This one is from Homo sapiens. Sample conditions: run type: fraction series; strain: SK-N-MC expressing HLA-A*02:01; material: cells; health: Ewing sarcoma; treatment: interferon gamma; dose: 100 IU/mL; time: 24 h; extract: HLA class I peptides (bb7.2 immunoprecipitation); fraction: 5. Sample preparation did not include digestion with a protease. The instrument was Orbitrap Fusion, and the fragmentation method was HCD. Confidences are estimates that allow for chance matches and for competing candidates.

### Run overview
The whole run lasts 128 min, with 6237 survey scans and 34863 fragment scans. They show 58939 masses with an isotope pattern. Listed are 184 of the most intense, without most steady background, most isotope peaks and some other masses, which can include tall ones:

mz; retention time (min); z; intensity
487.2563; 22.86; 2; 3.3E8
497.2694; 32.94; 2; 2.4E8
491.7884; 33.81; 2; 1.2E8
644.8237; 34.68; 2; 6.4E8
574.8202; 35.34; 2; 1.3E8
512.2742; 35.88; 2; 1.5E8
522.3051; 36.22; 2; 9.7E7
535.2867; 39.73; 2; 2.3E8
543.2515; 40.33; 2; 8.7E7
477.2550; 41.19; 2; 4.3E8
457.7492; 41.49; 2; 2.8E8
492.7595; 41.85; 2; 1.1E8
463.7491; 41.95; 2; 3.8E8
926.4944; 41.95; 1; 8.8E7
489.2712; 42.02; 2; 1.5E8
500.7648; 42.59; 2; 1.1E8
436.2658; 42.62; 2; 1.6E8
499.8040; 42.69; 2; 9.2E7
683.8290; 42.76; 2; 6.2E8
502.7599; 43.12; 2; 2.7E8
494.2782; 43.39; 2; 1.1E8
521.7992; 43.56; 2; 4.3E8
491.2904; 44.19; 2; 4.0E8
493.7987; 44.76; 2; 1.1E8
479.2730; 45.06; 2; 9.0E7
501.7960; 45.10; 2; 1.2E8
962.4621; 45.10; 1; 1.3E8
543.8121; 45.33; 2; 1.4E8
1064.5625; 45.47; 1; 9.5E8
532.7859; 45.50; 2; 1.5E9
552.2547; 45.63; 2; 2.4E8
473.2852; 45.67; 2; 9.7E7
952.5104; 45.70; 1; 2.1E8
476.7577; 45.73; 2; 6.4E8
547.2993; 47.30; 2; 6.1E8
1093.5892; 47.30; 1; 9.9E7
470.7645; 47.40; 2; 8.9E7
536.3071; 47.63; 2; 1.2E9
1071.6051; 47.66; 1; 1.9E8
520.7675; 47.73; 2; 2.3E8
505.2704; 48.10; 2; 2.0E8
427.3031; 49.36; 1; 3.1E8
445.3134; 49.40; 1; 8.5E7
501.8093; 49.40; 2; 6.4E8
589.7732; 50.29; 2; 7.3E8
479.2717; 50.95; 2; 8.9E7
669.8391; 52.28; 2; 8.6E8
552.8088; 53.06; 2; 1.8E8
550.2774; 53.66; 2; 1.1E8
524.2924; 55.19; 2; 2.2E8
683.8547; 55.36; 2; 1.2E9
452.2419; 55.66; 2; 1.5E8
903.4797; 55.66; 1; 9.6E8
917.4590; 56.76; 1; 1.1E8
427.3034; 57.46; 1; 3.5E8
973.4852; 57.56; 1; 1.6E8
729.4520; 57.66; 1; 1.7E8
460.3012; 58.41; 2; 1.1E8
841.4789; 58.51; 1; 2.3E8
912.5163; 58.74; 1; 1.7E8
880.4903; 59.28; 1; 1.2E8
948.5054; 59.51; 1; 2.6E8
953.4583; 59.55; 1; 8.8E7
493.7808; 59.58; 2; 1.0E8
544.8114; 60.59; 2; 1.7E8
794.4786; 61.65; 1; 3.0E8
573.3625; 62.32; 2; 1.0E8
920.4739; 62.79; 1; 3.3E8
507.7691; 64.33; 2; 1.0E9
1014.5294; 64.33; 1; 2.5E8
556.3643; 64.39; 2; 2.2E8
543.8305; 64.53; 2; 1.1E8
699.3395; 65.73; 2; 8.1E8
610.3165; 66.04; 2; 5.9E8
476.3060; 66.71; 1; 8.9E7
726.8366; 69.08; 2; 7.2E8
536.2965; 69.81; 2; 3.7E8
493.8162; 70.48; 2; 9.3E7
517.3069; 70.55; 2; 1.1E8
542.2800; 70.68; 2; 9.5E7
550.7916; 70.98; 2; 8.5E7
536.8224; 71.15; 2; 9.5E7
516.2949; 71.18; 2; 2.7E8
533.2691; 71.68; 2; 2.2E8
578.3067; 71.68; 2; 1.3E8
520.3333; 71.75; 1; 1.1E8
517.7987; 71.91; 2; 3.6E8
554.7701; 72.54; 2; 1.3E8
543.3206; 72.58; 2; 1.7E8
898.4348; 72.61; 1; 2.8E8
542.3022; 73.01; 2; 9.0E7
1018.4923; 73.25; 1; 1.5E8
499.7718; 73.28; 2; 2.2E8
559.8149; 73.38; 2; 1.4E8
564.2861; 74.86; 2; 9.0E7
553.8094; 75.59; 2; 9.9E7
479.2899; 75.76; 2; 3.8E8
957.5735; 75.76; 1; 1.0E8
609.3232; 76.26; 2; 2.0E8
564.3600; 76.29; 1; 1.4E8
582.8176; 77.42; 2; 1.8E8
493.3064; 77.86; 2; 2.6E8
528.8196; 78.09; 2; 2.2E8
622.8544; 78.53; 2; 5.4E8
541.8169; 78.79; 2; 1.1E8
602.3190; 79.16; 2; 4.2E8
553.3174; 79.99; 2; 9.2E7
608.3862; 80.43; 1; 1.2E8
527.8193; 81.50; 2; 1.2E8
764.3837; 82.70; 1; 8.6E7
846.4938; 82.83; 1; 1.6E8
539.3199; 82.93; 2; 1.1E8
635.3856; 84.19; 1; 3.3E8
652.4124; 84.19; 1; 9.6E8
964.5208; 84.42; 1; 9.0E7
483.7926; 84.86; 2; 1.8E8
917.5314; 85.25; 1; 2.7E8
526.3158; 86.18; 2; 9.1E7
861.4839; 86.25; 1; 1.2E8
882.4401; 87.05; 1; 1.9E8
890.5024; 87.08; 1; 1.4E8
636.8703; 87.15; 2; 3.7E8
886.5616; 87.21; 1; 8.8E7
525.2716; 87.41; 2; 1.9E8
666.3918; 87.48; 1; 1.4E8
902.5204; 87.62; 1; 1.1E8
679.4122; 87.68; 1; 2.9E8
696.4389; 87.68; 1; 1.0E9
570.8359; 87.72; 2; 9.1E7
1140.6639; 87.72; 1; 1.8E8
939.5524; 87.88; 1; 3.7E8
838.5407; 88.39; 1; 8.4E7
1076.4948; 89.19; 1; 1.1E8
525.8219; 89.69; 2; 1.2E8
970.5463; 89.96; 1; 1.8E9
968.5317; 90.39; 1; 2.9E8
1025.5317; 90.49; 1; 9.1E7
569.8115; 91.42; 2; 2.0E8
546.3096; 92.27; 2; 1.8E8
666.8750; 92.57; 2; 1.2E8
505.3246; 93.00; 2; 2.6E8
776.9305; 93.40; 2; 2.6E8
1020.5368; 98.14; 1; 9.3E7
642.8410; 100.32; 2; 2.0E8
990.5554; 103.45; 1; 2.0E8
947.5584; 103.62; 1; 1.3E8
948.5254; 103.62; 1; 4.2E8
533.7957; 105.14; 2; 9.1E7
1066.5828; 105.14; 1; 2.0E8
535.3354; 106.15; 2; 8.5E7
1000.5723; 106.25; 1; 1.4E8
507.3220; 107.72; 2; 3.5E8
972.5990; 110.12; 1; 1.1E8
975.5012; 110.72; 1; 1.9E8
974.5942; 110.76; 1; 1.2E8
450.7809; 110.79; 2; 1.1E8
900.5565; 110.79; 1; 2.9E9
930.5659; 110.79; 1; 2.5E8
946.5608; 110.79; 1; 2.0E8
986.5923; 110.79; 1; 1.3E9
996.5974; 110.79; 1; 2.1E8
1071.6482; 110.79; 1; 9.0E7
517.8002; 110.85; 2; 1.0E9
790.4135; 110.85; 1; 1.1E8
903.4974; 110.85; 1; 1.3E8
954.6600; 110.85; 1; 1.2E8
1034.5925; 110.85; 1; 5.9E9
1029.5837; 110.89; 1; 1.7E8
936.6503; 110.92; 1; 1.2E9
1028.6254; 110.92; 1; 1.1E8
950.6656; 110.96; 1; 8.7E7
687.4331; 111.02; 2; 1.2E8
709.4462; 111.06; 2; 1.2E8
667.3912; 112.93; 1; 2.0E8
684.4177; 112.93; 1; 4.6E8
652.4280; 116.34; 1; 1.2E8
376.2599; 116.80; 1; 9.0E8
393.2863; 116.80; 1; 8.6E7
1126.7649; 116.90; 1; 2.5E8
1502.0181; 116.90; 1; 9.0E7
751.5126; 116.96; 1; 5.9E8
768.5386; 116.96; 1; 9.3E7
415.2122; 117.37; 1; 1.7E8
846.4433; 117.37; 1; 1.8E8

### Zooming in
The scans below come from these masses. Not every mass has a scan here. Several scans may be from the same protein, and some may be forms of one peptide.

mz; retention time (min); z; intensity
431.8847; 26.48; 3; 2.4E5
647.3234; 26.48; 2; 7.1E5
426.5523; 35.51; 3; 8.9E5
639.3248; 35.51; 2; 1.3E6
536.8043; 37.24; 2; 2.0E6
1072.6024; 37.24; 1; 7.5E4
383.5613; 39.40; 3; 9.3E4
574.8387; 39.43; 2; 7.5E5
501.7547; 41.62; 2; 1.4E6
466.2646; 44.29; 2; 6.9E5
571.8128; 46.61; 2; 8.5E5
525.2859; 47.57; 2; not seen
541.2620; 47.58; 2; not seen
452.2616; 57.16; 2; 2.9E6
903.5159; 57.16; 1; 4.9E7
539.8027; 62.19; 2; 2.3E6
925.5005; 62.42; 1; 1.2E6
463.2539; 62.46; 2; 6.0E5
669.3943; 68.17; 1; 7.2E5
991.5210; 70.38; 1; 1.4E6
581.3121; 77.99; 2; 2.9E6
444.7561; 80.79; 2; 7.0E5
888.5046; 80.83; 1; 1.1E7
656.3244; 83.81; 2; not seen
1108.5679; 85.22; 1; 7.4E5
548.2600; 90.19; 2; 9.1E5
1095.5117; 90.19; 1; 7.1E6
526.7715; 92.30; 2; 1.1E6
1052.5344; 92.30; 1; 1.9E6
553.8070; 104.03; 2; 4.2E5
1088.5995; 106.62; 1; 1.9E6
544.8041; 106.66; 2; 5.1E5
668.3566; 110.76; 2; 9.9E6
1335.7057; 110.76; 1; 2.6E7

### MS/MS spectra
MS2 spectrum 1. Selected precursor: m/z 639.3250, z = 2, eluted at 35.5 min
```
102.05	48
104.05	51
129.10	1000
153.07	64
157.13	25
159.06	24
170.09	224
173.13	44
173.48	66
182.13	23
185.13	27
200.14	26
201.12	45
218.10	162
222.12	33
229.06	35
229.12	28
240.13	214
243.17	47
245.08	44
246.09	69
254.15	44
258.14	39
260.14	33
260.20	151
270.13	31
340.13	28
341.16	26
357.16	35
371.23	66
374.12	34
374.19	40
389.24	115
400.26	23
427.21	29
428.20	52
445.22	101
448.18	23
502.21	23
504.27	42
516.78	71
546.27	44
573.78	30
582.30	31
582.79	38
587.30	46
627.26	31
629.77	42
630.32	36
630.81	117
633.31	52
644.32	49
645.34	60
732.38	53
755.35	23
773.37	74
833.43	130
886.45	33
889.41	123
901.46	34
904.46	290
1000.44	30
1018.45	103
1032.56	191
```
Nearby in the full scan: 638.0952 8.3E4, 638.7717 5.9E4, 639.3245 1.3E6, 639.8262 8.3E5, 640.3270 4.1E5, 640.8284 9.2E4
Assignment: NMKATVEDEKL (confident, 99%)
Source protein: Heat shock cognate 71 kDa protein (HSPA8, P11142)
Peak assignments: immonium E (102.05) | immonium M (104.05) | int(TV-CO) (173.13) | int(KA) (200.14) | int(TV) (201.12) | a2 (218.10) | b2-NH3 (229.06) | int(VE) (229.12) | int(EK-H2O) (240.13) | y2-NH3 (243.17) | int(ED) (245.08) | b2 (246.09) | int(EK) (258.14) | int(MK) (260.14) | y2 (260.20) | b3-NH3 (357.16) | y3-H2O (371.23) | int(EDE) (374.12) | b3 (374.19) | y3 (389.24) | int(KATV) (400.26) | b4-H2O (427.21) | b4-NH3 (428.20) | b4 (445.22) | int(EDEK) (502.21) | y4 (504.27) | y9 2+ (516.78) | b5 (546.27) | b10 2+ (573.78) | y10 2+ (582.30) | prec-H2O 2+ (630.32) | prec-NH3 2+ (630.81) | y5 (633.31) | b6 (645.34) | y6 (732.38) | y7 (833.43) | y8-H2O (886.45) | b8 (889.41) | y8 (904.46) | b9-H2O (1000.44) | b9 (1018.45) | y9 (1032.56)

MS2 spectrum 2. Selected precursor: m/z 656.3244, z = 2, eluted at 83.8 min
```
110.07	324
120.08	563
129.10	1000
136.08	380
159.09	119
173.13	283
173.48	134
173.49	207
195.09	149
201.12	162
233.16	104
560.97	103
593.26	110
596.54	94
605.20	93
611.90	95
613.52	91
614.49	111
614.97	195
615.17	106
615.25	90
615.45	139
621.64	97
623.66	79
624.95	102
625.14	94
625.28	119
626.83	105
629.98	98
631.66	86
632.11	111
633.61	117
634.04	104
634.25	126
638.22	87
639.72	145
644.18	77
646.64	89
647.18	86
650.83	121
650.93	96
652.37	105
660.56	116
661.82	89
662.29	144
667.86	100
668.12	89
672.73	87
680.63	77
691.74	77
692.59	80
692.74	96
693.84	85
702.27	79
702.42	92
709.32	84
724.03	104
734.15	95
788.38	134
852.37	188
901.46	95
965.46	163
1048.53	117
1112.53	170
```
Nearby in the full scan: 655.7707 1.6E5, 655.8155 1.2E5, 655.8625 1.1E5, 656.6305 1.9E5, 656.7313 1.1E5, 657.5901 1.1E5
Assignment: none found

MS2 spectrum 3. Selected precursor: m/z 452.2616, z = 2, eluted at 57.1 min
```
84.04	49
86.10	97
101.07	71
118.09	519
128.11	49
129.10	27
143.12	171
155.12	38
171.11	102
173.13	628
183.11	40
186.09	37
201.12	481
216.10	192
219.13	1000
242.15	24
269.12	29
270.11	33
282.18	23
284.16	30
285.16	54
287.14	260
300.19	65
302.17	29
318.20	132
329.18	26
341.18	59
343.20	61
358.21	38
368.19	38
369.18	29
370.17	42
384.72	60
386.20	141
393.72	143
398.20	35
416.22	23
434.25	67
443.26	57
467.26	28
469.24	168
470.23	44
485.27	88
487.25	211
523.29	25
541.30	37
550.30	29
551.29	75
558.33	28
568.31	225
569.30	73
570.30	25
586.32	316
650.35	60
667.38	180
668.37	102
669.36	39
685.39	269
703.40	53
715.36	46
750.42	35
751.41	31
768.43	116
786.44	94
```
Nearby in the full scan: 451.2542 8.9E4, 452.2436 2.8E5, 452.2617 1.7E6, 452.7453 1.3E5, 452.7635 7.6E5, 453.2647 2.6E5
Assignment: TVTNAVVTV (fairly confident, 90%) / QGTLSVVTV (doubtful, 5%)
The evidence is split between these peptides.
Source protein: Heat shock cognate 71 kDa protein (HSPA8, P11142)
Peak assignments for the first candidate: y1 (118.09) | int(AV-CO) (143.12) | int(AV) (171.11) | a2 (173.13) | b2-H2O (183.11) | int(NA) (186.09) | b2 (201.12) | int(TN) (216.10) | y2 (219.13) | int(TNA-H2O) (269.12) | b3-H2O (284.16) | int(NAV) (285.16) | int(TNA) (287.14) | y3-H2O (300.19) | b3 (302.17) | y3 (318.20) | int(VTNA) (386.20) | b4-H2O (398.20) | b4 (416.22) | prec-H2O 2+ (443.26) | b5-H2O (469.24) | b5-NH3 (470.23) | b5 (487.25) | a6 (558.33) | b6-H2O (568.31) | b6 (586.32) | b7-H2O (667.38) | b7 (685.39) | y7 (703.40) | b8-H2O (768.43) | b8 (786.44)

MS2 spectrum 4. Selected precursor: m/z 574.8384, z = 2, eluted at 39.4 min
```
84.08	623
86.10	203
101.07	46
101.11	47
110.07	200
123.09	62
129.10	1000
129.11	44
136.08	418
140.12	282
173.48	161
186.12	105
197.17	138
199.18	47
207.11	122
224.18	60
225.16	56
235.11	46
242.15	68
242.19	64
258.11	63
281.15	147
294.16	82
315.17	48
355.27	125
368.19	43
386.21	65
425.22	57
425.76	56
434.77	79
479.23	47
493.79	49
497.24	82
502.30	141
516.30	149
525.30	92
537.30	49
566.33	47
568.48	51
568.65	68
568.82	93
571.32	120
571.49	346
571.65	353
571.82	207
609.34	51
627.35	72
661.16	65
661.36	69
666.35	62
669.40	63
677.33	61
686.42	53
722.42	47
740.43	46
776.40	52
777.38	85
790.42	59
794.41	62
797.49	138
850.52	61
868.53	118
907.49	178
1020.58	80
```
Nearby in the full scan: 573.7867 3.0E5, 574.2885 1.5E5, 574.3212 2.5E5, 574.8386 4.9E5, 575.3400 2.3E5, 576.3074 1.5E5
Assignment: KLIQEGKAYV (confident, 99%)
Source protein: Bifunctional glutamate/proline--tRNA ligase (EPRS1, P07814)
Peak assignments: immonium K-NH3 (84.08) | immonium L/I (86.10) | immonium Q (101.07) | a1 (101.11) | immonium Y (136.08) | b2-H2O (224.18) | b2-NH3 (225.16) | b2 (242.19) | y2 (281.15) | int(EGK) (315.17) | b3 (355.27) | int(EGKA) (386.21) | b8-H2O 2+ (425.76) | b8 2+ (434.77) | b9 2+ (516.30) | y5 (537.30) | prec-NH3 2+ (566.33) | y6 (666.35) | b6 (669.40) | y7-H2O (776.40) | y7-NH3 (777.38) | y7 (794.41) | b7 (797.49) | b8-H2O (850.52) | b8 (868.53) | y8 (907.49) | y9 (1020.58)

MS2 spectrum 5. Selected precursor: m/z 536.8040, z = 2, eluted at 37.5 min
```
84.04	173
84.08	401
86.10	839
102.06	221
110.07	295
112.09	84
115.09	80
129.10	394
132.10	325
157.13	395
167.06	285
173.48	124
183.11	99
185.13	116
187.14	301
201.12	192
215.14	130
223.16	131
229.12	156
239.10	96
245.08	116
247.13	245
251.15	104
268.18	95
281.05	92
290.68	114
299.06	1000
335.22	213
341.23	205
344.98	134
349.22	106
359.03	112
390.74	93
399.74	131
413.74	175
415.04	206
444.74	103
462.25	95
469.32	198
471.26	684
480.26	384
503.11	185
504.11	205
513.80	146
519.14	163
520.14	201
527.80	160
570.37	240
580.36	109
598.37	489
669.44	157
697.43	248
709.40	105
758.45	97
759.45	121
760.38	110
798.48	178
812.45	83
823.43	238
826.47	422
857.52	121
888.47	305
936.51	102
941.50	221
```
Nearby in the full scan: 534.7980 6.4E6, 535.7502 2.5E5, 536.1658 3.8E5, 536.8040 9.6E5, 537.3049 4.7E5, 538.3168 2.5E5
Assignment: ALRKEVEDL (confident, 99%)
Source protein: Pericentrin (PCNT, O95613)
Peak assignments: immonium E-H2O (84.04) | immonium K-NH3 (84.08) | immonium L/I (86.10) | immonium E (102.06) | immonium R-NH3 (112.09) | y1 (132.10) | a2 (157.13) | b2 (185.13) | y2-H2O (229.12) | int(ED) (245.08) | y2 (247.13) | b5-H2O 2+ (290.68) | b3 (341.23) | b6 2+ (349.22) | b7 2+ (413.74) | y7 2+ (444.74) | b8-H2O 2+ (462.25) | b4 (469.32) | b8 2+ (471.26) | prec-H2O 2+ (527.80) | a5 (570.37) | b5-H2O (580.36) | b5 (598.37) | a6 (669.44) | b6 (697.43) | a7 (798.48) | b7 (826.47) | y7 (888.47) | b8 (941.50)

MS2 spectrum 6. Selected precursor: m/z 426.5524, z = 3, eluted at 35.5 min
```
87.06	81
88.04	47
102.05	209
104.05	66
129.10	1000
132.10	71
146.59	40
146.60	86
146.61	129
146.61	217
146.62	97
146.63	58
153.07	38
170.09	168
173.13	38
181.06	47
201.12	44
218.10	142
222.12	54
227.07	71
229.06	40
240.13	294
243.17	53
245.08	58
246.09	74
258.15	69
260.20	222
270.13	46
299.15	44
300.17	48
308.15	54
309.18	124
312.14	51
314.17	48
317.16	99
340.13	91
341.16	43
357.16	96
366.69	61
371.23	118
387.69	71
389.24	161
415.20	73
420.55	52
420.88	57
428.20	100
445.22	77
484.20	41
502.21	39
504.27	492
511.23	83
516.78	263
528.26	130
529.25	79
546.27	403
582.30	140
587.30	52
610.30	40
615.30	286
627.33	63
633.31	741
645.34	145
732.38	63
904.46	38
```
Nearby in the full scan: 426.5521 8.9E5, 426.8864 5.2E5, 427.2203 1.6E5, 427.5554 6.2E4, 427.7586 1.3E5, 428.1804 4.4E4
The same neutral mass as scan 1, in a different charge state and at about the same time. Shared peaks include that scan's y2, y3, y4, y5, y6, y8, y9 2+ and y10 2+.
Assignment: NMKATVEDEKL (confident, 99%)
Source protein: Heat shock cognate 71 kDa protein (HSPA8, P11142)
Peak assignments: a1 (87.06) | immonium D (88.04) | immonium E (102.05) | immonium M (104.05) | y1 (132.10) | int(TV-CO) (173.13) | int(TV) (201.12) | a2 (218.10) | int(ED-H2O) (227.07) | b2-NH3 (229.06) | int(EK-H2O) (240.13) | y2-NH3 (243.17) | int(ED) (245.08) | b2 (246.09) | int(EK) (258.15) | y2 (260.20) | y5-H2O 2+ (308.15) | b6-H2O 2+ (314.17) | y5 2+ (317.16) | b3-NH3 (357.16) | y6 2+ (366.69) | y3-H2O (371.23) | b7 2+ (387.69) | y3 (389.24) | prec-H2O 3+ (420.55) | prec-H2O 3+ M+1 (420.88) | b4-NH3 (428.20) | b4 (445.22) | int(EDEK) (502.21) | y4 (504.27) | y9 2+ (516.78) | b5-H2O (528.26) | b5-NH3 (529.25) | b5 (546.27) | y10 2+ (582.30) | y5-H2O (615.30) | b6-H2O (627.33) | y5 (633.31) | b6 (645.34) | y6 (732.38) | y8 (904.46)

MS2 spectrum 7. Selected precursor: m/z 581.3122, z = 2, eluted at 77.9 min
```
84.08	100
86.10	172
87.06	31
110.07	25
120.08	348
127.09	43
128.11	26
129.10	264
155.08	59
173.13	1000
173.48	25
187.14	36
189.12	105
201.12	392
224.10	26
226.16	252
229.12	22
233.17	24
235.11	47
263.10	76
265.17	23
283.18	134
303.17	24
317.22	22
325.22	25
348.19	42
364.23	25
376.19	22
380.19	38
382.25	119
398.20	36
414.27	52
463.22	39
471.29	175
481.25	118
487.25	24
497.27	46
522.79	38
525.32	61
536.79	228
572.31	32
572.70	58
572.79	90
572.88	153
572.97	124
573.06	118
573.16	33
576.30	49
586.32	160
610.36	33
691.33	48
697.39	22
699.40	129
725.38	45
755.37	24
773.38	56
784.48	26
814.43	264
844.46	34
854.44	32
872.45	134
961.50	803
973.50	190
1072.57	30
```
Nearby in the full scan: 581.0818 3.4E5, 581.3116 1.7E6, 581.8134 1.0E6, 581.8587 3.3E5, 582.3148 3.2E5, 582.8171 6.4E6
Assignment: SLFDLDGPKVA (confident, 99%)
Source protein: PHD finger protein 23 (PHF23, Q9BUL5)
Peak assignments: immonium K-NH3 (84.08) | immonium L/I (86.10) | immonium F (120.08) | int(GP-CO) (127.09) | int(GP) (155.08) | a2 (173.13) | y2 (189.12) | b2 (201.12) | int(PK) (226.16) | int(DL) (229.12) | int(FD-CO) (235.11) | int(FD) (263.10) | int(GPK) (283.18) | y3 (317.22) | int(PKV) (325.22) | b3 (348.19) | int(LFD) (376.19) | int(GPKV) (382.25) | int(DGPK) (398.20) | y4 (414.27) | b4 (463.22) | y5 (471.29) | y9 2+ (481.25) | b9 2+ (487.25) | b10 2+ (536.79) | prec-H2O 2+ (572.31) | prec-NH3 2+ (572.79) | b5 (576.30) | y6 (586.32) | b6 (691.33) | y7 (699.40) | y8 (814.43) | y9 (961.50) | b9 (973.50) | b10 (1072.57)

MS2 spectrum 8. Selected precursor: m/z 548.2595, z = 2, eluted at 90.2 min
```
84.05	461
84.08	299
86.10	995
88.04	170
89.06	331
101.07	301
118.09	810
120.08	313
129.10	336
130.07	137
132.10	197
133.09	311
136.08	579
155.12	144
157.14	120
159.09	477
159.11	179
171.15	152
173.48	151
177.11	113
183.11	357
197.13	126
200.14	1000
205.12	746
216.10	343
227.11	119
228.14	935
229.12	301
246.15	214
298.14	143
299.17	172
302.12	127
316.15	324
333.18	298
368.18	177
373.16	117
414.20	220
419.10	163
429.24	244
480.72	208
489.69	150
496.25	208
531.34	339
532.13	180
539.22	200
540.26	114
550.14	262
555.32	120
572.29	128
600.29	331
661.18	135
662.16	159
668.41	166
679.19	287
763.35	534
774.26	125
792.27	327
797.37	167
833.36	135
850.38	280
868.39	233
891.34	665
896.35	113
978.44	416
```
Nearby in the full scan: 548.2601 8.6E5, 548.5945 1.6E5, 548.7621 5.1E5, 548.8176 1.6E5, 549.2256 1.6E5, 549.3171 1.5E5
Assignment: NLADWYSQV (confident, 99%)
Source protein: Bifunctional glutamate/proline--tRNA ligase (EPRS1, P07814)
Peak assignments: immonium Q-NH3 (84.05) | immonium L/I (86.10) | immonium D (88.04) | immonium Q (101.07) | y1 (118.09) | immonium Y (136.08) | immonium W (159.09) | a2 (200.14) | int(SQ) (216.10) | b2 (228.14) | y2-NH3 (229.12) | y2 (246.15) | b3 (299.17) | int(DW) (302.12) | y3-NH3 (316.15) | y3 (333.18) | int(ADW) (373.16) | b4 (414.20) | y4 (496.25) | a5 (572.29) | b5 (600.29) | b6 (763.35) | b7-NH3 (833.36) | b7 (850.38) | y7 (868.39) | b8 (978.44)

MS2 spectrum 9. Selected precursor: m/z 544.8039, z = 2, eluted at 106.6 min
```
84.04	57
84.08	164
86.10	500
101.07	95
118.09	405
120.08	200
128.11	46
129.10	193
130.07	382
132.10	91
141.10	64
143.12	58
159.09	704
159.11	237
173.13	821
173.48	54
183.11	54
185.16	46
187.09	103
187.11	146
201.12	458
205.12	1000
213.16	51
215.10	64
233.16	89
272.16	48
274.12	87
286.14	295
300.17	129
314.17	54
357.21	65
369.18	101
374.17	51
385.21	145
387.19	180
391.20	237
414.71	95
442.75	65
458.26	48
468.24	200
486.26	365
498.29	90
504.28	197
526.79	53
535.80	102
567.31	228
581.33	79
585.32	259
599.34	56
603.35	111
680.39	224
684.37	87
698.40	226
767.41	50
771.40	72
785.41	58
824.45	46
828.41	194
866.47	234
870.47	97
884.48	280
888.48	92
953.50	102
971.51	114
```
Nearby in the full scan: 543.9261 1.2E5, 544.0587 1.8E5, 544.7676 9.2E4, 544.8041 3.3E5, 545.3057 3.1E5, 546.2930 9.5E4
Assignment: TVADVVLWSV (confident, 99%)
Source protein: Aminoacyl tRNA synthase complex-interacting multifunctional protein 2 (AIMP2, Q13155)
Peak assignments: immonium L/I (86.10) | y1 (118.09) | immonium W (159.09) | a2 (173.13) | b2-H2O (183.11) | int(VL-CO) (185.16) | y2-H2O (187.11) | b2 (201.12) | y2 (205.12) | int(VL) (213.16) | int(DV) (215.10) | b3 (272.16) | int(WS) (274.12) | int(VAD) (286.14) | int(LW) (300.17) | int(DVV) (314.17) | b4-H2O (369.18) | int(VADV) (385.21) | b4 (387.19) | y3 (391.20) | a5 (458.26) | b5-H2O (468.24) | b5 (486.26) | y4 (504.28) | prec-H2O 2+ (535.80) | b6-H2O (567.31) | b6 (585.32) | y5 (603.35) | b7-H2O (680.39) | b7 (698.40) | b8-H2O (866.47) | y8-H2O (870.47) | b8 (884.48) | y8 (888.48) | b9-H2O (953.50) | b9 (971.51)

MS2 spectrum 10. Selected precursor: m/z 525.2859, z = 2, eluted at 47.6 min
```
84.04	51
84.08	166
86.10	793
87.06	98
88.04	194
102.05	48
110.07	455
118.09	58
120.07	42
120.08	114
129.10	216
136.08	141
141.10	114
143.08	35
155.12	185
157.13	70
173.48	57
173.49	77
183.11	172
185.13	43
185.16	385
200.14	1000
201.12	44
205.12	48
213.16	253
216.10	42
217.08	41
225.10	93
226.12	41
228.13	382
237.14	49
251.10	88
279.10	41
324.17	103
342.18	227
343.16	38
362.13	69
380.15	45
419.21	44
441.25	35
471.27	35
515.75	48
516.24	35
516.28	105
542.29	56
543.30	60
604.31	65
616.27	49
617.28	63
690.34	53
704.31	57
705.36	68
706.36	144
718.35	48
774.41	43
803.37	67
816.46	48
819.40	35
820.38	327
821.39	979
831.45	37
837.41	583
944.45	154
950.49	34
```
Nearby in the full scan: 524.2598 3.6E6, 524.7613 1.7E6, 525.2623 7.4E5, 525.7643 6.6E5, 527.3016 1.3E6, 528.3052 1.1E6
Assignment: no reliable match
Some peaks fit a peptide that may have been co-isolated: NIDYTVHSV/2 at m/z 524.26, with y1 (118.09) | y2 (205.12) | b2 (228.13) | y3 (342.18) | b3 (343.16) | y4 (441.25) | y5 (542.29) | y6 (705.36) | y7 (820.38)

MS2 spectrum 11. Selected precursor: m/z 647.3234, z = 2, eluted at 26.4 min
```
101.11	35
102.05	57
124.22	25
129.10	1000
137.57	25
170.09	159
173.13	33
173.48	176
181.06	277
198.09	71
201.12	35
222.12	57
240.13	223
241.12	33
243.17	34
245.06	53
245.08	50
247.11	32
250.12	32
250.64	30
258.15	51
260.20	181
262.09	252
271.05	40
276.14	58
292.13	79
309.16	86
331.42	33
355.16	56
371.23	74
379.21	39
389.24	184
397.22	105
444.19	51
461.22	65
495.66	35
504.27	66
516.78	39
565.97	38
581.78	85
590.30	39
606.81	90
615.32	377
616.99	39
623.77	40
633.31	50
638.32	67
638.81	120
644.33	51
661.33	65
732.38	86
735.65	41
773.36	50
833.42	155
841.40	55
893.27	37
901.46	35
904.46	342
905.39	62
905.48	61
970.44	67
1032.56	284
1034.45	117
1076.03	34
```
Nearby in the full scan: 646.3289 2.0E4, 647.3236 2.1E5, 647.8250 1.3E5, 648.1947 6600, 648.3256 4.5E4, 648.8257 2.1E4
Compared with scan 1, this peptide measures about 16.00 Da heavier. Recurring here: that scan's y3, y4, y5, y6, y7, y8, y9 and y9 2+. Moved by the same mass, divided by the ion's charge: that scan's b2 to 262.09, b4 to 461.22, b6 to 661.33, b9 to 1034.45, b10 2+ to 581.78.
Assignment: NM[Oxidation]KATVEDEKL (confident, 99%)
Source protein: Heat shock cognate 71 kDa protein (HSPA8, P11142)
Peak assignments: immonium K (101.11) | immonium E (102.05) | b2-CH4SO (198.09) | y2-NH3 (243.17) | b2-NH3 (245.06) | y2 (260.20) | b2 (262.09) | y3-H2O (371.23) | y3 (389.24) | b4-CH4SO (397.22) | b4-NH3 (444.19) | b4 (461.22) | y4 (504.27) | y9 2+ (516.78) | b10 2+ (581.78) | y10 2+ (590.30) | prec-CH4SO 2+ (615.32) | y5 (633.31) | prec-H2O 2+ (638.32) | prec-NH3 2+ (638.81) | b6 (661.33) | y6 (732.38) | y7 (833.42) | b8-CH4SO (841.40) | y8 (904.46) | b9-CH4SO (970.44) | y9 (1032.56) | b9 (1034.45)

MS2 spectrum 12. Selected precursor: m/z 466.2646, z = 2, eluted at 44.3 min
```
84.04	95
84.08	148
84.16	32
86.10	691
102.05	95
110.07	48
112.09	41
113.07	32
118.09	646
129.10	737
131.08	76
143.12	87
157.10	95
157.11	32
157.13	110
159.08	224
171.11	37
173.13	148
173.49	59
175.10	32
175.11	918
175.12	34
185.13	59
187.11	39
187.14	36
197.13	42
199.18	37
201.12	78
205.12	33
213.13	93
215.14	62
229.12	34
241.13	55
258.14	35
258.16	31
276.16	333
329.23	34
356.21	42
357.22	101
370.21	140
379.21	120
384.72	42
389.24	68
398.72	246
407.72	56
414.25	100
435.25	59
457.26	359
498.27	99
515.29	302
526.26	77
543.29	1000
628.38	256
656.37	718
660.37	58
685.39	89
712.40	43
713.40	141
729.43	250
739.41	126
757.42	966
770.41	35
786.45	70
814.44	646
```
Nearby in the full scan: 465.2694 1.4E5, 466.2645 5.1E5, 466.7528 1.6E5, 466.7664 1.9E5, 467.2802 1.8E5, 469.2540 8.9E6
Assignment: RTVGELTGV (confident, 99%)
Source protein: tRNA (uracil-5-)-methyltransferase homolog B (TRMT2B, Q96GJ1)
Peak assignments: immonium E-H2O (84.04) | immonium L/I (86.10) | immonium E (102.05) | immonium R-NH3 (112.09) | y1 (118.09) | int(TG-CO) (131.08) | y2-H2O (157.10) | int(TG) (159.08) | int(TV-CO) (173.13) | y2 (175.11) | int(LT-CO) (187.14) | int(LT-H2O) (197.13) | int(TV) (201.12) | int(LT) (215.14) | b2-NH3 (241.13) | y3-H2O (258.14) | b2 (258.16) | y3 (276.16) | a3 (329.23) | b3 (357.22) | b7-H2O 2+ (370.21) | b7 2+ (379.21) | y4 (389.24) | b8-H2O 2+ (398.72) | b8 2+ (407.72) | b4 (414.25) | prec-H2O 2+ (457.26) | a5 (515.29) | b5-NH3 (526.26) | b5 (543.29) | a6 (628.38) | b6 (656.37) | a7 (729.43) | b7-H2O (739.41) | b7 (757.42) | a8 (786.45) | b8 (814.44)

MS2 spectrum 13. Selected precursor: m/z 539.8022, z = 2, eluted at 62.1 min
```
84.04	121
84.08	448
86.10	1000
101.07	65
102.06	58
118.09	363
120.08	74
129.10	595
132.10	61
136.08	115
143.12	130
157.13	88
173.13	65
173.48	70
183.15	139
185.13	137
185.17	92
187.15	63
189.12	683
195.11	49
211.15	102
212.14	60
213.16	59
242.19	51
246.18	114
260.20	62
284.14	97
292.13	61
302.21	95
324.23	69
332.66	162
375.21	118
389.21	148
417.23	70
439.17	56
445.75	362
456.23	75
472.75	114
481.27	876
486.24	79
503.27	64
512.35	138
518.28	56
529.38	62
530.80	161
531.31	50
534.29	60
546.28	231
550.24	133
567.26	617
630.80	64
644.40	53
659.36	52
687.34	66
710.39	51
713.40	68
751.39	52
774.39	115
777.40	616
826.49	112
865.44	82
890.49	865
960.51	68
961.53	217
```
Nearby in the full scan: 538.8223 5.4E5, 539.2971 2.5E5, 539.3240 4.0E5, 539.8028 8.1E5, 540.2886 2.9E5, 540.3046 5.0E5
Assignment: KM[Oxidation]YQPLLAV (confident, 99%)
Source protein: WD repeat-containing protein 11 (WDR11, Q9BZH6)
Peak assignments: immonium Q-NH3 (84.04) | immonium K-NH3 (84.08) | immonium L/I (86.10) | immonium Q (101.07) | y1 (118.09) | immonium Y (136.08) | int(LA-CO) (157.13) | int(PL-CO) (183.15) | int(LA) (185.13) | y2 (189.12) | int(PL) (211.15) | b2-CH4SO (212.14) | b4 2+ (284.14) | int(YQ) (292.13) | y3 (302.21) | int(PLL) (324.23) | b5 2+ (332.66) | b3-CH4SO (375.21) | b6 2+ (389.21) | int(M[Oxidation]YQ) (439.17) | b7 2+ (445.75) | b8-NH3 2+ (472.75) | b8 2+ (481.27) | b4-CH4SO (503.27) | y5 (512.35) | prec-H2O 2+ (530.80) | b4-NH3 (550.24) | b4 (567.26) | b6-CH4SO (713.40) | b6 (777.40) | b7-CH4SO (826.49) | b7 (890.49) | b8 (961.53)

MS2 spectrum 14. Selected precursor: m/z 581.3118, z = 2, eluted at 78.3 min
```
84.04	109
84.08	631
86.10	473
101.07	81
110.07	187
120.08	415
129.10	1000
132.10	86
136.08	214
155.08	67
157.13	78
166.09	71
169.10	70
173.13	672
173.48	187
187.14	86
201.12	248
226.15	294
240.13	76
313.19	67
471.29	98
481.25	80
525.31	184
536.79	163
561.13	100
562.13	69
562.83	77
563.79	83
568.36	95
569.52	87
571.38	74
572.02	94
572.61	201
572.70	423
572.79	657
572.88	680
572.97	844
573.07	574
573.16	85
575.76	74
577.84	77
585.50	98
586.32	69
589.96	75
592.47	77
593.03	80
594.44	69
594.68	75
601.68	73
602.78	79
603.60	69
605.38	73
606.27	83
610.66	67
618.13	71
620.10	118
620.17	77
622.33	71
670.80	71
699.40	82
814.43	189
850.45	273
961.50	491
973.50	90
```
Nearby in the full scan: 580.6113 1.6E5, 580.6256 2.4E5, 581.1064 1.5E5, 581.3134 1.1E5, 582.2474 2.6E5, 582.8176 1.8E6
Same precursor as scan 7 and at about the same time. Recurring here: scan 7's b9, b10 2+, y5, y6, y7, y8, y9 and y9 2+.
Assignment: SLFDLDGPKVA (confident, 99%)
Source protein: PHD finger protein 23 (PHF23, Q9BUL5)
Peak assignments: immonium K-NH3 (84.08) | immonium L/I (86.10) | immonium F (120.08) | a2 (173.13) | b2 (201.12) | y5 (471.29) | y9 2+ (481.25) | b10 2+ (536.79) | y6 (586.32) | y7 (699.40) | y8 (814.43) | y9 (961.50) | b9 (973.50)

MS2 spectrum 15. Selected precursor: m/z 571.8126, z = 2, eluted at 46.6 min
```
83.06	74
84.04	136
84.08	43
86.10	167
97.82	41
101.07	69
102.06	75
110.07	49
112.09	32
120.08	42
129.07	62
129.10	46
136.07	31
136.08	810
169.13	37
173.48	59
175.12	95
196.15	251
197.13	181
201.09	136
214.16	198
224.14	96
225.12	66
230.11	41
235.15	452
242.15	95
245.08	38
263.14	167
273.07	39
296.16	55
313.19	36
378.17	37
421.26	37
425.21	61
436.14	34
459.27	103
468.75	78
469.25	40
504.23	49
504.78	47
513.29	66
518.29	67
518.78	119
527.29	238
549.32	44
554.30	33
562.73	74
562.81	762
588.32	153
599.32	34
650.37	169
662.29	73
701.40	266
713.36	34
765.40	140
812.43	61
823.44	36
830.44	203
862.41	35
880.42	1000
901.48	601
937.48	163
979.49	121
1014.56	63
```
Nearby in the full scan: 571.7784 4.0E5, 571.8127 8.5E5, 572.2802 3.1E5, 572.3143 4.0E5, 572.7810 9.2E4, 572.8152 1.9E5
Assignment: QLAELERNVA (confident, 99%)
Source protein: Pericentrin (PCNT, O95613)
Peak assignments: immonium E-H2O (84.04) | immonium L/I (86.10) | a1 (101.07) | immonium E (102.06) | immonium R-NH3 (112.09) | int(AE) (201.09) | a2 (214.16) | b2-H2O (224.14) | b2-NH3 (225.12) | b2 (242.15) | b3-NH3 (296.16) | b3 (313.19) | b4-NH3 (425.21) | y4 (459.27) | b8-H2O 2+ (468.75) | b8-NH3 2+ (469.25) | b9-H2O 2+ (518.29) | b9-NH3 2+ (518.78) | b9 2+ (527.29) | prec-H2O 2+ (562.81) | y5 (588.32) | y6 (701.40) | y7-H2O (812.43) | b7-NH3 (823.44) | y7 (830.44) | y8 (901.48) | b8-NH3 (937.48) | y9 (1014.56)
Likely co-fragmented peptide: YVDDTQFVR/2 at m/z 571.78, with y1 (175.12) | b2 (263.14) | b3 (378.17) | y3 (421.26) | y4 (549.32) | y5 (650.37) | y6 (765.40) | y7 (880.42) | y8 (979.49)

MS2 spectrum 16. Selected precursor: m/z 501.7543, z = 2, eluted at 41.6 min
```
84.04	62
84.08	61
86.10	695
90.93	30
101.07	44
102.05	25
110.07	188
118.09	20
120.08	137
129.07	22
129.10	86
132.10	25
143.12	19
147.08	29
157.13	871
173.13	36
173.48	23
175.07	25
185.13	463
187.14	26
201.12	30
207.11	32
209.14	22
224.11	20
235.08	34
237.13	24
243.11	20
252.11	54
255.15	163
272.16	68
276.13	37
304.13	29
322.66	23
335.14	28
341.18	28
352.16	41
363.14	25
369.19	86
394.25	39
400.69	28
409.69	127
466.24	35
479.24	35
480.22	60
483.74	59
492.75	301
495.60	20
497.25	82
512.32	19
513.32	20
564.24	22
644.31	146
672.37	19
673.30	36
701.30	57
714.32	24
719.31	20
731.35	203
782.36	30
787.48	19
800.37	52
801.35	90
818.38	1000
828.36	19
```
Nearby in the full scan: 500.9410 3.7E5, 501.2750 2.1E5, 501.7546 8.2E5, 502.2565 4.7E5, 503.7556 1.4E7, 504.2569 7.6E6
Assignment: ALSSFQNHV (confident, 99%)
Source protein: Zinc finger protein 653 (ZNF653, Q96CK0)
Peak assignments: immonium Q-NH3 (84.04) | immonium L/I (86.10) | immonium Q (101.07) | immonium H (110.07) | y1 (118.09) | immonium F (120.08) | int(SS-CO) (147.08) | a2 (157.13) | int(LS-CO) (173.13) | int(SS) (175.07) | b2 (185.13) | int(LS) (201.12) | int(NH-CO) (224.11) | y2-H2O (237.13) | int(QN) (243.11) | int(NH) (252.11) | y2 (255.15) | b3 (272.16) | int(FQ) (276.13) | y5 2+ (322.66) | b4-H2O (341.18) | y3-NH3 (352.16) | y3 (369.19) | y7-H2O 2+ (400.69) | y7 2+ (409.69) | y8 2+ (466.24) | y4-H2O (479.24) | y4-NH3 (480.22) | prec-H2O 2+ (492.75) | y4 (497.25) | y5 (644.31) | y6-NH3 (714.32) | y6 (731.35) | y7-H2O (800.37) | y7-NH3 (801.35) | y7 (818.38)

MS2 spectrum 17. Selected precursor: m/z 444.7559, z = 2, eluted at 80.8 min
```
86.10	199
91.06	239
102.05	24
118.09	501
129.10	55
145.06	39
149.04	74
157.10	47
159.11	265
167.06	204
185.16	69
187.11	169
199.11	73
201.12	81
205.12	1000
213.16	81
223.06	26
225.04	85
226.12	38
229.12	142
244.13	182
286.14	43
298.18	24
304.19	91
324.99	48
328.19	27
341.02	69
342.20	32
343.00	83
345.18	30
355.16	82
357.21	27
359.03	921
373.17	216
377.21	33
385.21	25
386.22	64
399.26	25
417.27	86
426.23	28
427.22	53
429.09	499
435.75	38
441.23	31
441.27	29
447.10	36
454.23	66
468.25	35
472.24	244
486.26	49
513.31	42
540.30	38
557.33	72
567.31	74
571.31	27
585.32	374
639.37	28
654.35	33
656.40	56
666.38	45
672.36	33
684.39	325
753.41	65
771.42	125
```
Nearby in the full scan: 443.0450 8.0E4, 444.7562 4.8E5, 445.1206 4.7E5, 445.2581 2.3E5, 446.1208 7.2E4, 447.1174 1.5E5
Assignment: SGVEVLVSV (confident, 99%)
Source protein: NADH-ubiquinone oxidoreductase chain 6 (MT-ND6, P03923)
Peak assignments: immonium L/I (86.10) | immonium E (102.05) | y1 (118.09) | int(GV-CO) (129.10) | b2 (145.06) | int(GV) (157.10) | int(VL-CO) (185.16) | y2-H2O (187.11) | int(VE-CO) (201.12) | y2 (205.12) | int(VL) (213.16) | b3-H2O (226.12) | int(VE) (229.12) | b3 (244.13) | int(GVE) (286.14) | y3 (304.19) | int(VEV) (328.19) | int(EVL) (342.20) | a4 (345.18) | b4-H2O (355.16) | b4 (373.17) | int(GVEV) (385.21) | y4-H2O (399.26) | y4 (417.27) | prec-H2O 2+ (435.75) | int(VEVL) (441.27) | b5-H2O (454.23) | b5 (472.24) | a6 (557.33) | b6-H2O (567.31) | b6 (585.32) | a7 (656.40) | b7-H2O (666.38) | b7 (684.39) | b8-H2O (753.41) | b8 (771.42)

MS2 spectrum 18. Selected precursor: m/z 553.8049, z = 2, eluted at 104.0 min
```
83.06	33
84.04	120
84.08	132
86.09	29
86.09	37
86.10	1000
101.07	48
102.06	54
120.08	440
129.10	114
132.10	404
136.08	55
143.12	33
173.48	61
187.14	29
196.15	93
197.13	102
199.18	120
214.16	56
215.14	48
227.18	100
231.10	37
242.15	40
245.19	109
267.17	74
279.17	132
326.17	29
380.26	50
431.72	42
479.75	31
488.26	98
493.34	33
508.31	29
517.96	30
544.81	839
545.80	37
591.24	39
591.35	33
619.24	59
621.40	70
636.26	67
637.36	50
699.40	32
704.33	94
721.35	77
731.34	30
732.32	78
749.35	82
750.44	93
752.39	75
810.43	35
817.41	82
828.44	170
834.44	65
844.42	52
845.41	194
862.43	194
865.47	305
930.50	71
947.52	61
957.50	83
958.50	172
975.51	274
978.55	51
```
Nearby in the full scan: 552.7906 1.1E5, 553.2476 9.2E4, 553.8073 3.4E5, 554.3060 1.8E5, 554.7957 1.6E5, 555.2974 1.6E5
Assignment: LLLTEEEFL (fairly confident, 85%)
Source protein: 45 kDa calcium-binding protein (SDF4, Q9BRK5)
Peak assignments: immonium E-H2O (84.04) | immonium L/I (86.10) | immonium E (102.06) | immonium F (120.08) | y1 (132.10) | int(LT-CO) (187.14) | int(LT-H2O) (197.13) | a2 (199.18) | int(LT) (215.14) | b2 (227.18) | int(TE) (231.10) | y2 (279.17) | prec-H2O 2+ (544.81) | b6 (699.40) | y6-H2O (749.35) | b7-H2O (810.43) | b7 (828.44) | y7-H2O (862.43) | a8 (947.52) | b8-H2O (957.50) | b8 (975.51)

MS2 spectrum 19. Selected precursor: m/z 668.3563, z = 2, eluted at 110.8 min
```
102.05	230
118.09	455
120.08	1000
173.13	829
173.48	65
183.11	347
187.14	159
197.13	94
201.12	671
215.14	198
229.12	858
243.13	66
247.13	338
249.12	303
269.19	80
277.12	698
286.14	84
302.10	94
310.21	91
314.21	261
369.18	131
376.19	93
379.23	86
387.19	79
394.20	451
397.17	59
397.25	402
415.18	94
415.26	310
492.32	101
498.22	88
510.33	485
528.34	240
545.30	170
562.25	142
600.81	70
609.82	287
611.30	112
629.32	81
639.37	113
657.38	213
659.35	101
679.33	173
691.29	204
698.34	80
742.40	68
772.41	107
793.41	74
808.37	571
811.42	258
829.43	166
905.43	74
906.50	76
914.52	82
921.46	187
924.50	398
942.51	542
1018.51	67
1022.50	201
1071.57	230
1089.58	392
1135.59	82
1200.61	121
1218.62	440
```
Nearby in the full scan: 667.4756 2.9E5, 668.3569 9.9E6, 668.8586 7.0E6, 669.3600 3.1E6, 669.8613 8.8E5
Assignment: SILTIEDGIFEV (confident, 99%)
Source protein: Heat shock cognate 71 kDa protein (HSPA8, P11142) (or a close relative)
Peak assignments: immonium E (102.05) | y1 (118.09) | immonium F (120.08) | a2 (173.13) | b2-H2O (183.11) | int(LT-CO) (187.14) | int(LT-H2O) (197.13) | b2 (201.12) | int(LT) (215.14) | y2-H2O (229.12) | int(IE) (243.13) | y2 (247.13) | int(FE-CO) (249.12) | int(FE) (277.12) | int(DGI) (286.14) | int(EDG) (302.10) | b3 (314.21) | y3-H2O (376.19) | y3 (394.20) | b4-H2O (397.25) | int(IEDG) (415.18) | b4 (415.26) | b5-H2O (510.33) | b5 (528.34) | b6-H2O (639.37) | b6 (657.38) | prec-H2O 2+ (659.35) | y6 (679.33) | b7 (772.41) | y7 (808.37) | b8-H2O (811.42) | b8 (829.43) | a9 (914.52) | y8 (921.46) | b9-H2O (924.50) | b9 (942.51) | y9 (1022.50) | b10-H2O (1071.57) | b10 (1089.58) | y10 (1135.59) | b11-H2O (1200.61) | b11 (1218.62)

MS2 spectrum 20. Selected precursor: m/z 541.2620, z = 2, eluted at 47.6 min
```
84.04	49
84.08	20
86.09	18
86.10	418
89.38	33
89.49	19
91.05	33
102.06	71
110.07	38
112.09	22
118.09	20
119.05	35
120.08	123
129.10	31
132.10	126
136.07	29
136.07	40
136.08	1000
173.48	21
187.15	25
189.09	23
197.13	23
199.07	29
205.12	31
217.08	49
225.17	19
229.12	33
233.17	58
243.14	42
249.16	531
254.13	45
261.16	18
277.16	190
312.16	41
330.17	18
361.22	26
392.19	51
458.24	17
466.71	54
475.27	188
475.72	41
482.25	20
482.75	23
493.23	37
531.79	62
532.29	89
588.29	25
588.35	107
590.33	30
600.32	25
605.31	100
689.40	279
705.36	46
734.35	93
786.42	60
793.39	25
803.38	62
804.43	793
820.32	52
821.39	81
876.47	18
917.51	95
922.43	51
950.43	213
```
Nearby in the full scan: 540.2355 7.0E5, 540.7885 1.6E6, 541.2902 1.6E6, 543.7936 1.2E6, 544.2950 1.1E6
Assignment: RLYGDESEL (confident, 98%)
Source protein: WD repeat-containing protein 11 (WDR11, Q9BZH6)
Peak assignments: immonium E-H2O (84.04) | immonium L/I (86.10) | immonium E (102.06) | immonium R-NH3 (112.09) | y1 (132.10) | immonium Y (136.08) | y2-H2O (243.14) | y3-H2O (330.17) | b8-H2O 2+ (466.71) | b8 2+ (475.72) | b5 (605.31) | b6 (734.35) | a7 (793.39) | b7-H2O (803.38) | b7 (821.39) | a8 (922.43) | b8 (950.43)
Likely co-fragmented peptide: YLDTINRSV/2 at m/z 540.79, with y1 (118.09) | y2 (205.12) | b2 (277.16) | y3 (361.22) | b3 (392.19) | y4 (475.27) | b4 (493.23) | y5 (588.35) | y6 (689.40) | y7 (804.43) | b7 (876.47) | y8 (917.51)

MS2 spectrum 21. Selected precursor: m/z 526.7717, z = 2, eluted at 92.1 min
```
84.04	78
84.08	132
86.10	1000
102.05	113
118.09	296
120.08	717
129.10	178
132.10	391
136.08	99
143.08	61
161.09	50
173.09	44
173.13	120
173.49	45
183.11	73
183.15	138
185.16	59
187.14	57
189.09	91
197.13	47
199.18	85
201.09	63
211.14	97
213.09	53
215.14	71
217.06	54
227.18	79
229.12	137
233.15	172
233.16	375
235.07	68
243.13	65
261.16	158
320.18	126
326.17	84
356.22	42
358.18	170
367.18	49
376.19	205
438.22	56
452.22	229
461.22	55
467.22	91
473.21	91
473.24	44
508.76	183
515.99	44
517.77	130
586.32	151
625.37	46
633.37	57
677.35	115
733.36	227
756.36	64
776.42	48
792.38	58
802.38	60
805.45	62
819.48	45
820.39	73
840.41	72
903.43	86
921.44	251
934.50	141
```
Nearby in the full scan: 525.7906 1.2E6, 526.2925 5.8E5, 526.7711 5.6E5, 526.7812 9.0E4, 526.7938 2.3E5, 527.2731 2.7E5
Assignment: FLDPIM[Oxidation]STL (confident, 99%)
Source protein: Ubiquitin conjugation factor E4 A (UBE4A, Q14139)
Peak assignments: immonium L/I (86.10) | immonium F (120.08) | y1 (132.10) | int(ST-CO) (161.09) | int(PI-CO) (183.15) | int(ST) (189.09) | int(PI) (211.14) | int(DP) (213.09) | y2-H2O (215.14) | int(M[Oxidation]S-H2O) (217.06) | int(LD) (229.12) | y2 (233.15) | a2 (233.16) | int(M[Oxidation]S) (235.07) | b2 (261.16) | y3 (320.18) | int(LDP) (326.17) | b3-H2O (358.18) | b3 (376.19) | y4 (467.22) | int(DPIM[Oxidation]) (473.21) | b4 (473.24) | prec-H2O 2+ (517.77) | b5 (586.32) | y6 (677.35) | b6 (733.36) | y7 (792.38) | b7-H2O (802.38) | b7 (820.39) | b8-H2O (903.43) | b8 (921.44)

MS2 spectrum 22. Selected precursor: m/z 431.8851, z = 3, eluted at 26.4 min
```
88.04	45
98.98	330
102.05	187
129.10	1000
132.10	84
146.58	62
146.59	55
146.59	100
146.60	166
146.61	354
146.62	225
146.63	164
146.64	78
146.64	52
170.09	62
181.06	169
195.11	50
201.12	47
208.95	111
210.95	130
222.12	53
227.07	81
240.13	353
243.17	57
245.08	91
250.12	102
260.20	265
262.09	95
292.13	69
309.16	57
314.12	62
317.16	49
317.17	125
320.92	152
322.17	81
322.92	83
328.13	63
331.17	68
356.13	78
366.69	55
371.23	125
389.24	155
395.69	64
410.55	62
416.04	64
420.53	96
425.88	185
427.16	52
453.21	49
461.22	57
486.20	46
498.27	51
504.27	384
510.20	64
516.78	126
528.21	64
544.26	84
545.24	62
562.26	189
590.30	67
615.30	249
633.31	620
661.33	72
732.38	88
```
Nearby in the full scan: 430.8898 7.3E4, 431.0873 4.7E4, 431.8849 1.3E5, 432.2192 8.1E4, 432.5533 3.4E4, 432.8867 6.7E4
The same neutral mass as scan 11, at another charge and at about the same time. Shared peaks include that scan's b6, y2, y3, y4, y5, y6, y9 2+ and y10 2+.
Assignment: NM[Oxidation]KATVEDEKL (confident, 99%)
Source protein: Heat shock cognate 71 kDa protein (HSPA8, P11142)
Peak assignments: immonium D (88.04) | immonium E (102.05) | y1 (132.10) | y2-NH3 (243.17) | y2 (260.20) | b2 (262.09) | y5 2+ (317.16) | b6-H2O 2+ (322.17) | b6 2+ (331.17) | y6 2+ (366.69) | y3-H2O (371.23) | y3 (389.24) | b7 2+ (395.69) | prec-CH4SO 3+ (410.55) | prec-H2O 3+ (425.88) | b8 2+ (453.21) | b4 (461.22) | b5-CH4SO (498.27) | y4 (504.27) | y9 2+ (516.78) | b5-H2O (544.26) | b5-NH3 (545.24) | b5 (562.26) | y10 2+ (590.30) | y5-H2O (615.30) | y5 (633.31) | b6 (661.33) | y6 (732.38)

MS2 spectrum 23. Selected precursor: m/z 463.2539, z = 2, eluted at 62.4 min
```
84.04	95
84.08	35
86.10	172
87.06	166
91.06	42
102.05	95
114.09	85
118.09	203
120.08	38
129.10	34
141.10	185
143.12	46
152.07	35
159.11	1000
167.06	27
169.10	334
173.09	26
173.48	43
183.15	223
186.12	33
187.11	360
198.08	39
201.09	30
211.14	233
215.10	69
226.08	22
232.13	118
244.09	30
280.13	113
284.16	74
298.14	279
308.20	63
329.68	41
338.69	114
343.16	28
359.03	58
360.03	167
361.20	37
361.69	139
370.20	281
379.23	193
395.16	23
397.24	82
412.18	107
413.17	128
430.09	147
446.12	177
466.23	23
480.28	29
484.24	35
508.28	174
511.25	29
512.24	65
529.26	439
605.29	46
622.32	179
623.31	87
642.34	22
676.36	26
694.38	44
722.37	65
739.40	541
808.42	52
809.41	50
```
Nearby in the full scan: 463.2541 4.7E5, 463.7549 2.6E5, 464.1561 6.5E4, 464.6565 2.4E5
Assignment: SVPLPAENV (confident, 99%)
Source protein: Ubiquitin-associated protein 2-like (UBAP2L, Q14157)
Peak assignments: immonium E-H2O (84.04) | immonium L/I (86.10) | immonium N (87.06) | immonium E (102.05) | y1 (118.09) | a2 (159.11) | b2-H2O (169.10) | int(AE-CO) (173.09) | int(PL-CO) (183.15) | b2 (187.11) | int(AE) (201.09) | int(PL) (211.14) | y2-NH3 (215.10) | int(EN-H2O) (226.08) | y2 (232.13) | int(EN) (244.09) | int(PAE-H2O) (280.13) | b3 (284.16) | int(PAE) (298.14) | int(PLP) (308.20) | y3-H2O (343.16) | b4-H2O (379.23) | b4 (397.24) | int(PAEN) (412.18) | int(PLPAE) (508.28) | y5-H2O (511.25) | y5-NH3 (512.24) | y5 (529.26) | int(PLPAEN) (622.32) | y6 (642.34) | b7-H2O (676.36) | b7 (694.38) | y7-NH3 (722.37) | y7 (739.40) | b8 (808.42)

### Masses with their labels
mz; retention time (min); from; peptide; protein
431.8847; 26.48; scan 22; NM[Oxidation]KATVEDEKL; HSPA8
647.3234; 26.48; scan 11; NM[Oxidation]KATVEDEKL; HSPA8
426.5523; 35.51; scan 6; NMKATVEDEKL; HSPA8
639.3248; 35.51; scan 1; NMKATVEDEKL; HSPA8
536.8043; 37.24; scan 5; ALRKEVEDL; PCNT
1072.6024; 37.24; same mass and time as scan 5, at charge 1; ALRKEVEDL; PCNT
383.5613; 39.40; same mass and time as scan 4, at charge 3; KLIQEGKAYV; EPRS1
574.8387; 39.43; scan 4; KLIQEGKAYV; EPRS1
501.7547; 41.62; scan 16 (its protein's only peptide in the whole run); ALSSFQNHV; ZNF653 (rests on one peptide)
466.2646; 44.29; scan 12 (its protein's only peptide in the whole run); RTVGELTGV; TRMT2B (rests on one peptide)
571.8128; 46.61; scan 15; QLAELERNVA; PCNT
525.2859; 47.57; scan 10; unlabelled; -
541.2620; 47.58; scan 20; RLYGDESEL; WDR11
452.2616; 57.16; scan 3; TVTNAVVTV; HSPA8
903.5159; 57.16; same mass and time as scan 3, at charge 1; TVTNAVVTV; HSPA8
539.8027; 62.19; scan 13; KM[Oxidation]YQPLLAV; WDR11
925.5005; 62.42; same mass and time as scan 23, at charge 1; SVPLPAENV; UBAP2L
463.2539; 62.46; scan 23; SVPLPAENV; UBAP2L
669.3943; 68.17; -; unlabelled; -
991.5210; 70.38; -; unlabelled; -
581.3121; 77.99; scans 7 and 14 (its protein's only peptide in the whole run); SLFDLDGPKVA; PHF23 (rests on one peptide)
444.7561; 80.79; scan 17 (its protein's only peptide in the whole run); SGVEVLVSV; MT-ND6 (rests on one peptide)
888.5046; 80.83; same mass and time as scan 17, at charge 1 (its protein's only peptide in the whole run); SGVEVLVSV; MT-ND6 (rests on one peptide)
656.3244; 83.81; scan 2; unlabelled; -
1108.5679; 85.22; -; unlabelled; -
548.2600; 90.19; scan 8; NLADWYSQV; EPRS1
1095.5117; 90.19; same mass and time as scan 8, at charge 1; NLADWYSQV; EPRS1
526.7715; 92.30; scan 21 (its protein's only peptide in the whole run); FLDPIM[Oxidation]STL; UBE4A (rests on one peptide)
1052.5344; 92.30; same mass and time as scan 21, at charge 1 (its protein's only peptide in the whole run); FLDPIM[Oxidation]STL; UBE4A (rests on one peptide)
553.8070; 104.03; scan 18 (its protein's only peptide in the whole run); LLLTEEEFL; SDF4 (rests on one peptide)
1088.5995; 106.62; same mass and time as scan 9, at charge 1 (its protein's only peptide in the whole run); TVADVVLWSV; AIMP2 (rests on one peptide)
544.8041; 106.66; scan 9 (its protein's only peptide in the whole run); TVADVVLWSV; AIMP2 (rests on one peptide)
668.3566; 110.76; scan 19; SILTIEDGIFEV; HSPA8 (or a close relative)
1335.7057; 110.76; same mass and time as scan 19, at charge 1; SILTIEDGIFEV; HSPA8 (or a close relative)

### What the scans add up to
- Scans 1, 3, 6, 11, 19 and 22: 3 peptides of Heat shock cognate 71 kDa protein (HSPA8, P11142). These scans cover residues 138-146, 208-219 and 548-558 of its 646 residues. 1 of the peptides could also come from a close relative.
- Scans 4 and 8: 2 peptides of Bifunctional glutamate/proline--tRNA ligase (EPRS1, P07814). These scans cover residues 282-291 and 1023-1031 of its 1512 residues.
- Scans 5 and 15: 2 peptides of Pericentrin (PCNT, O95613). These scans cover residues 1406-1414 and 1834-1843 of its 3336 residues.
- Scans 13 and 20: 2 peptides of WD repeat-containing protein 11 (WDR11, Q9BZH6). These scans cover residues 482-490 and 918-926 of its 1224 residues.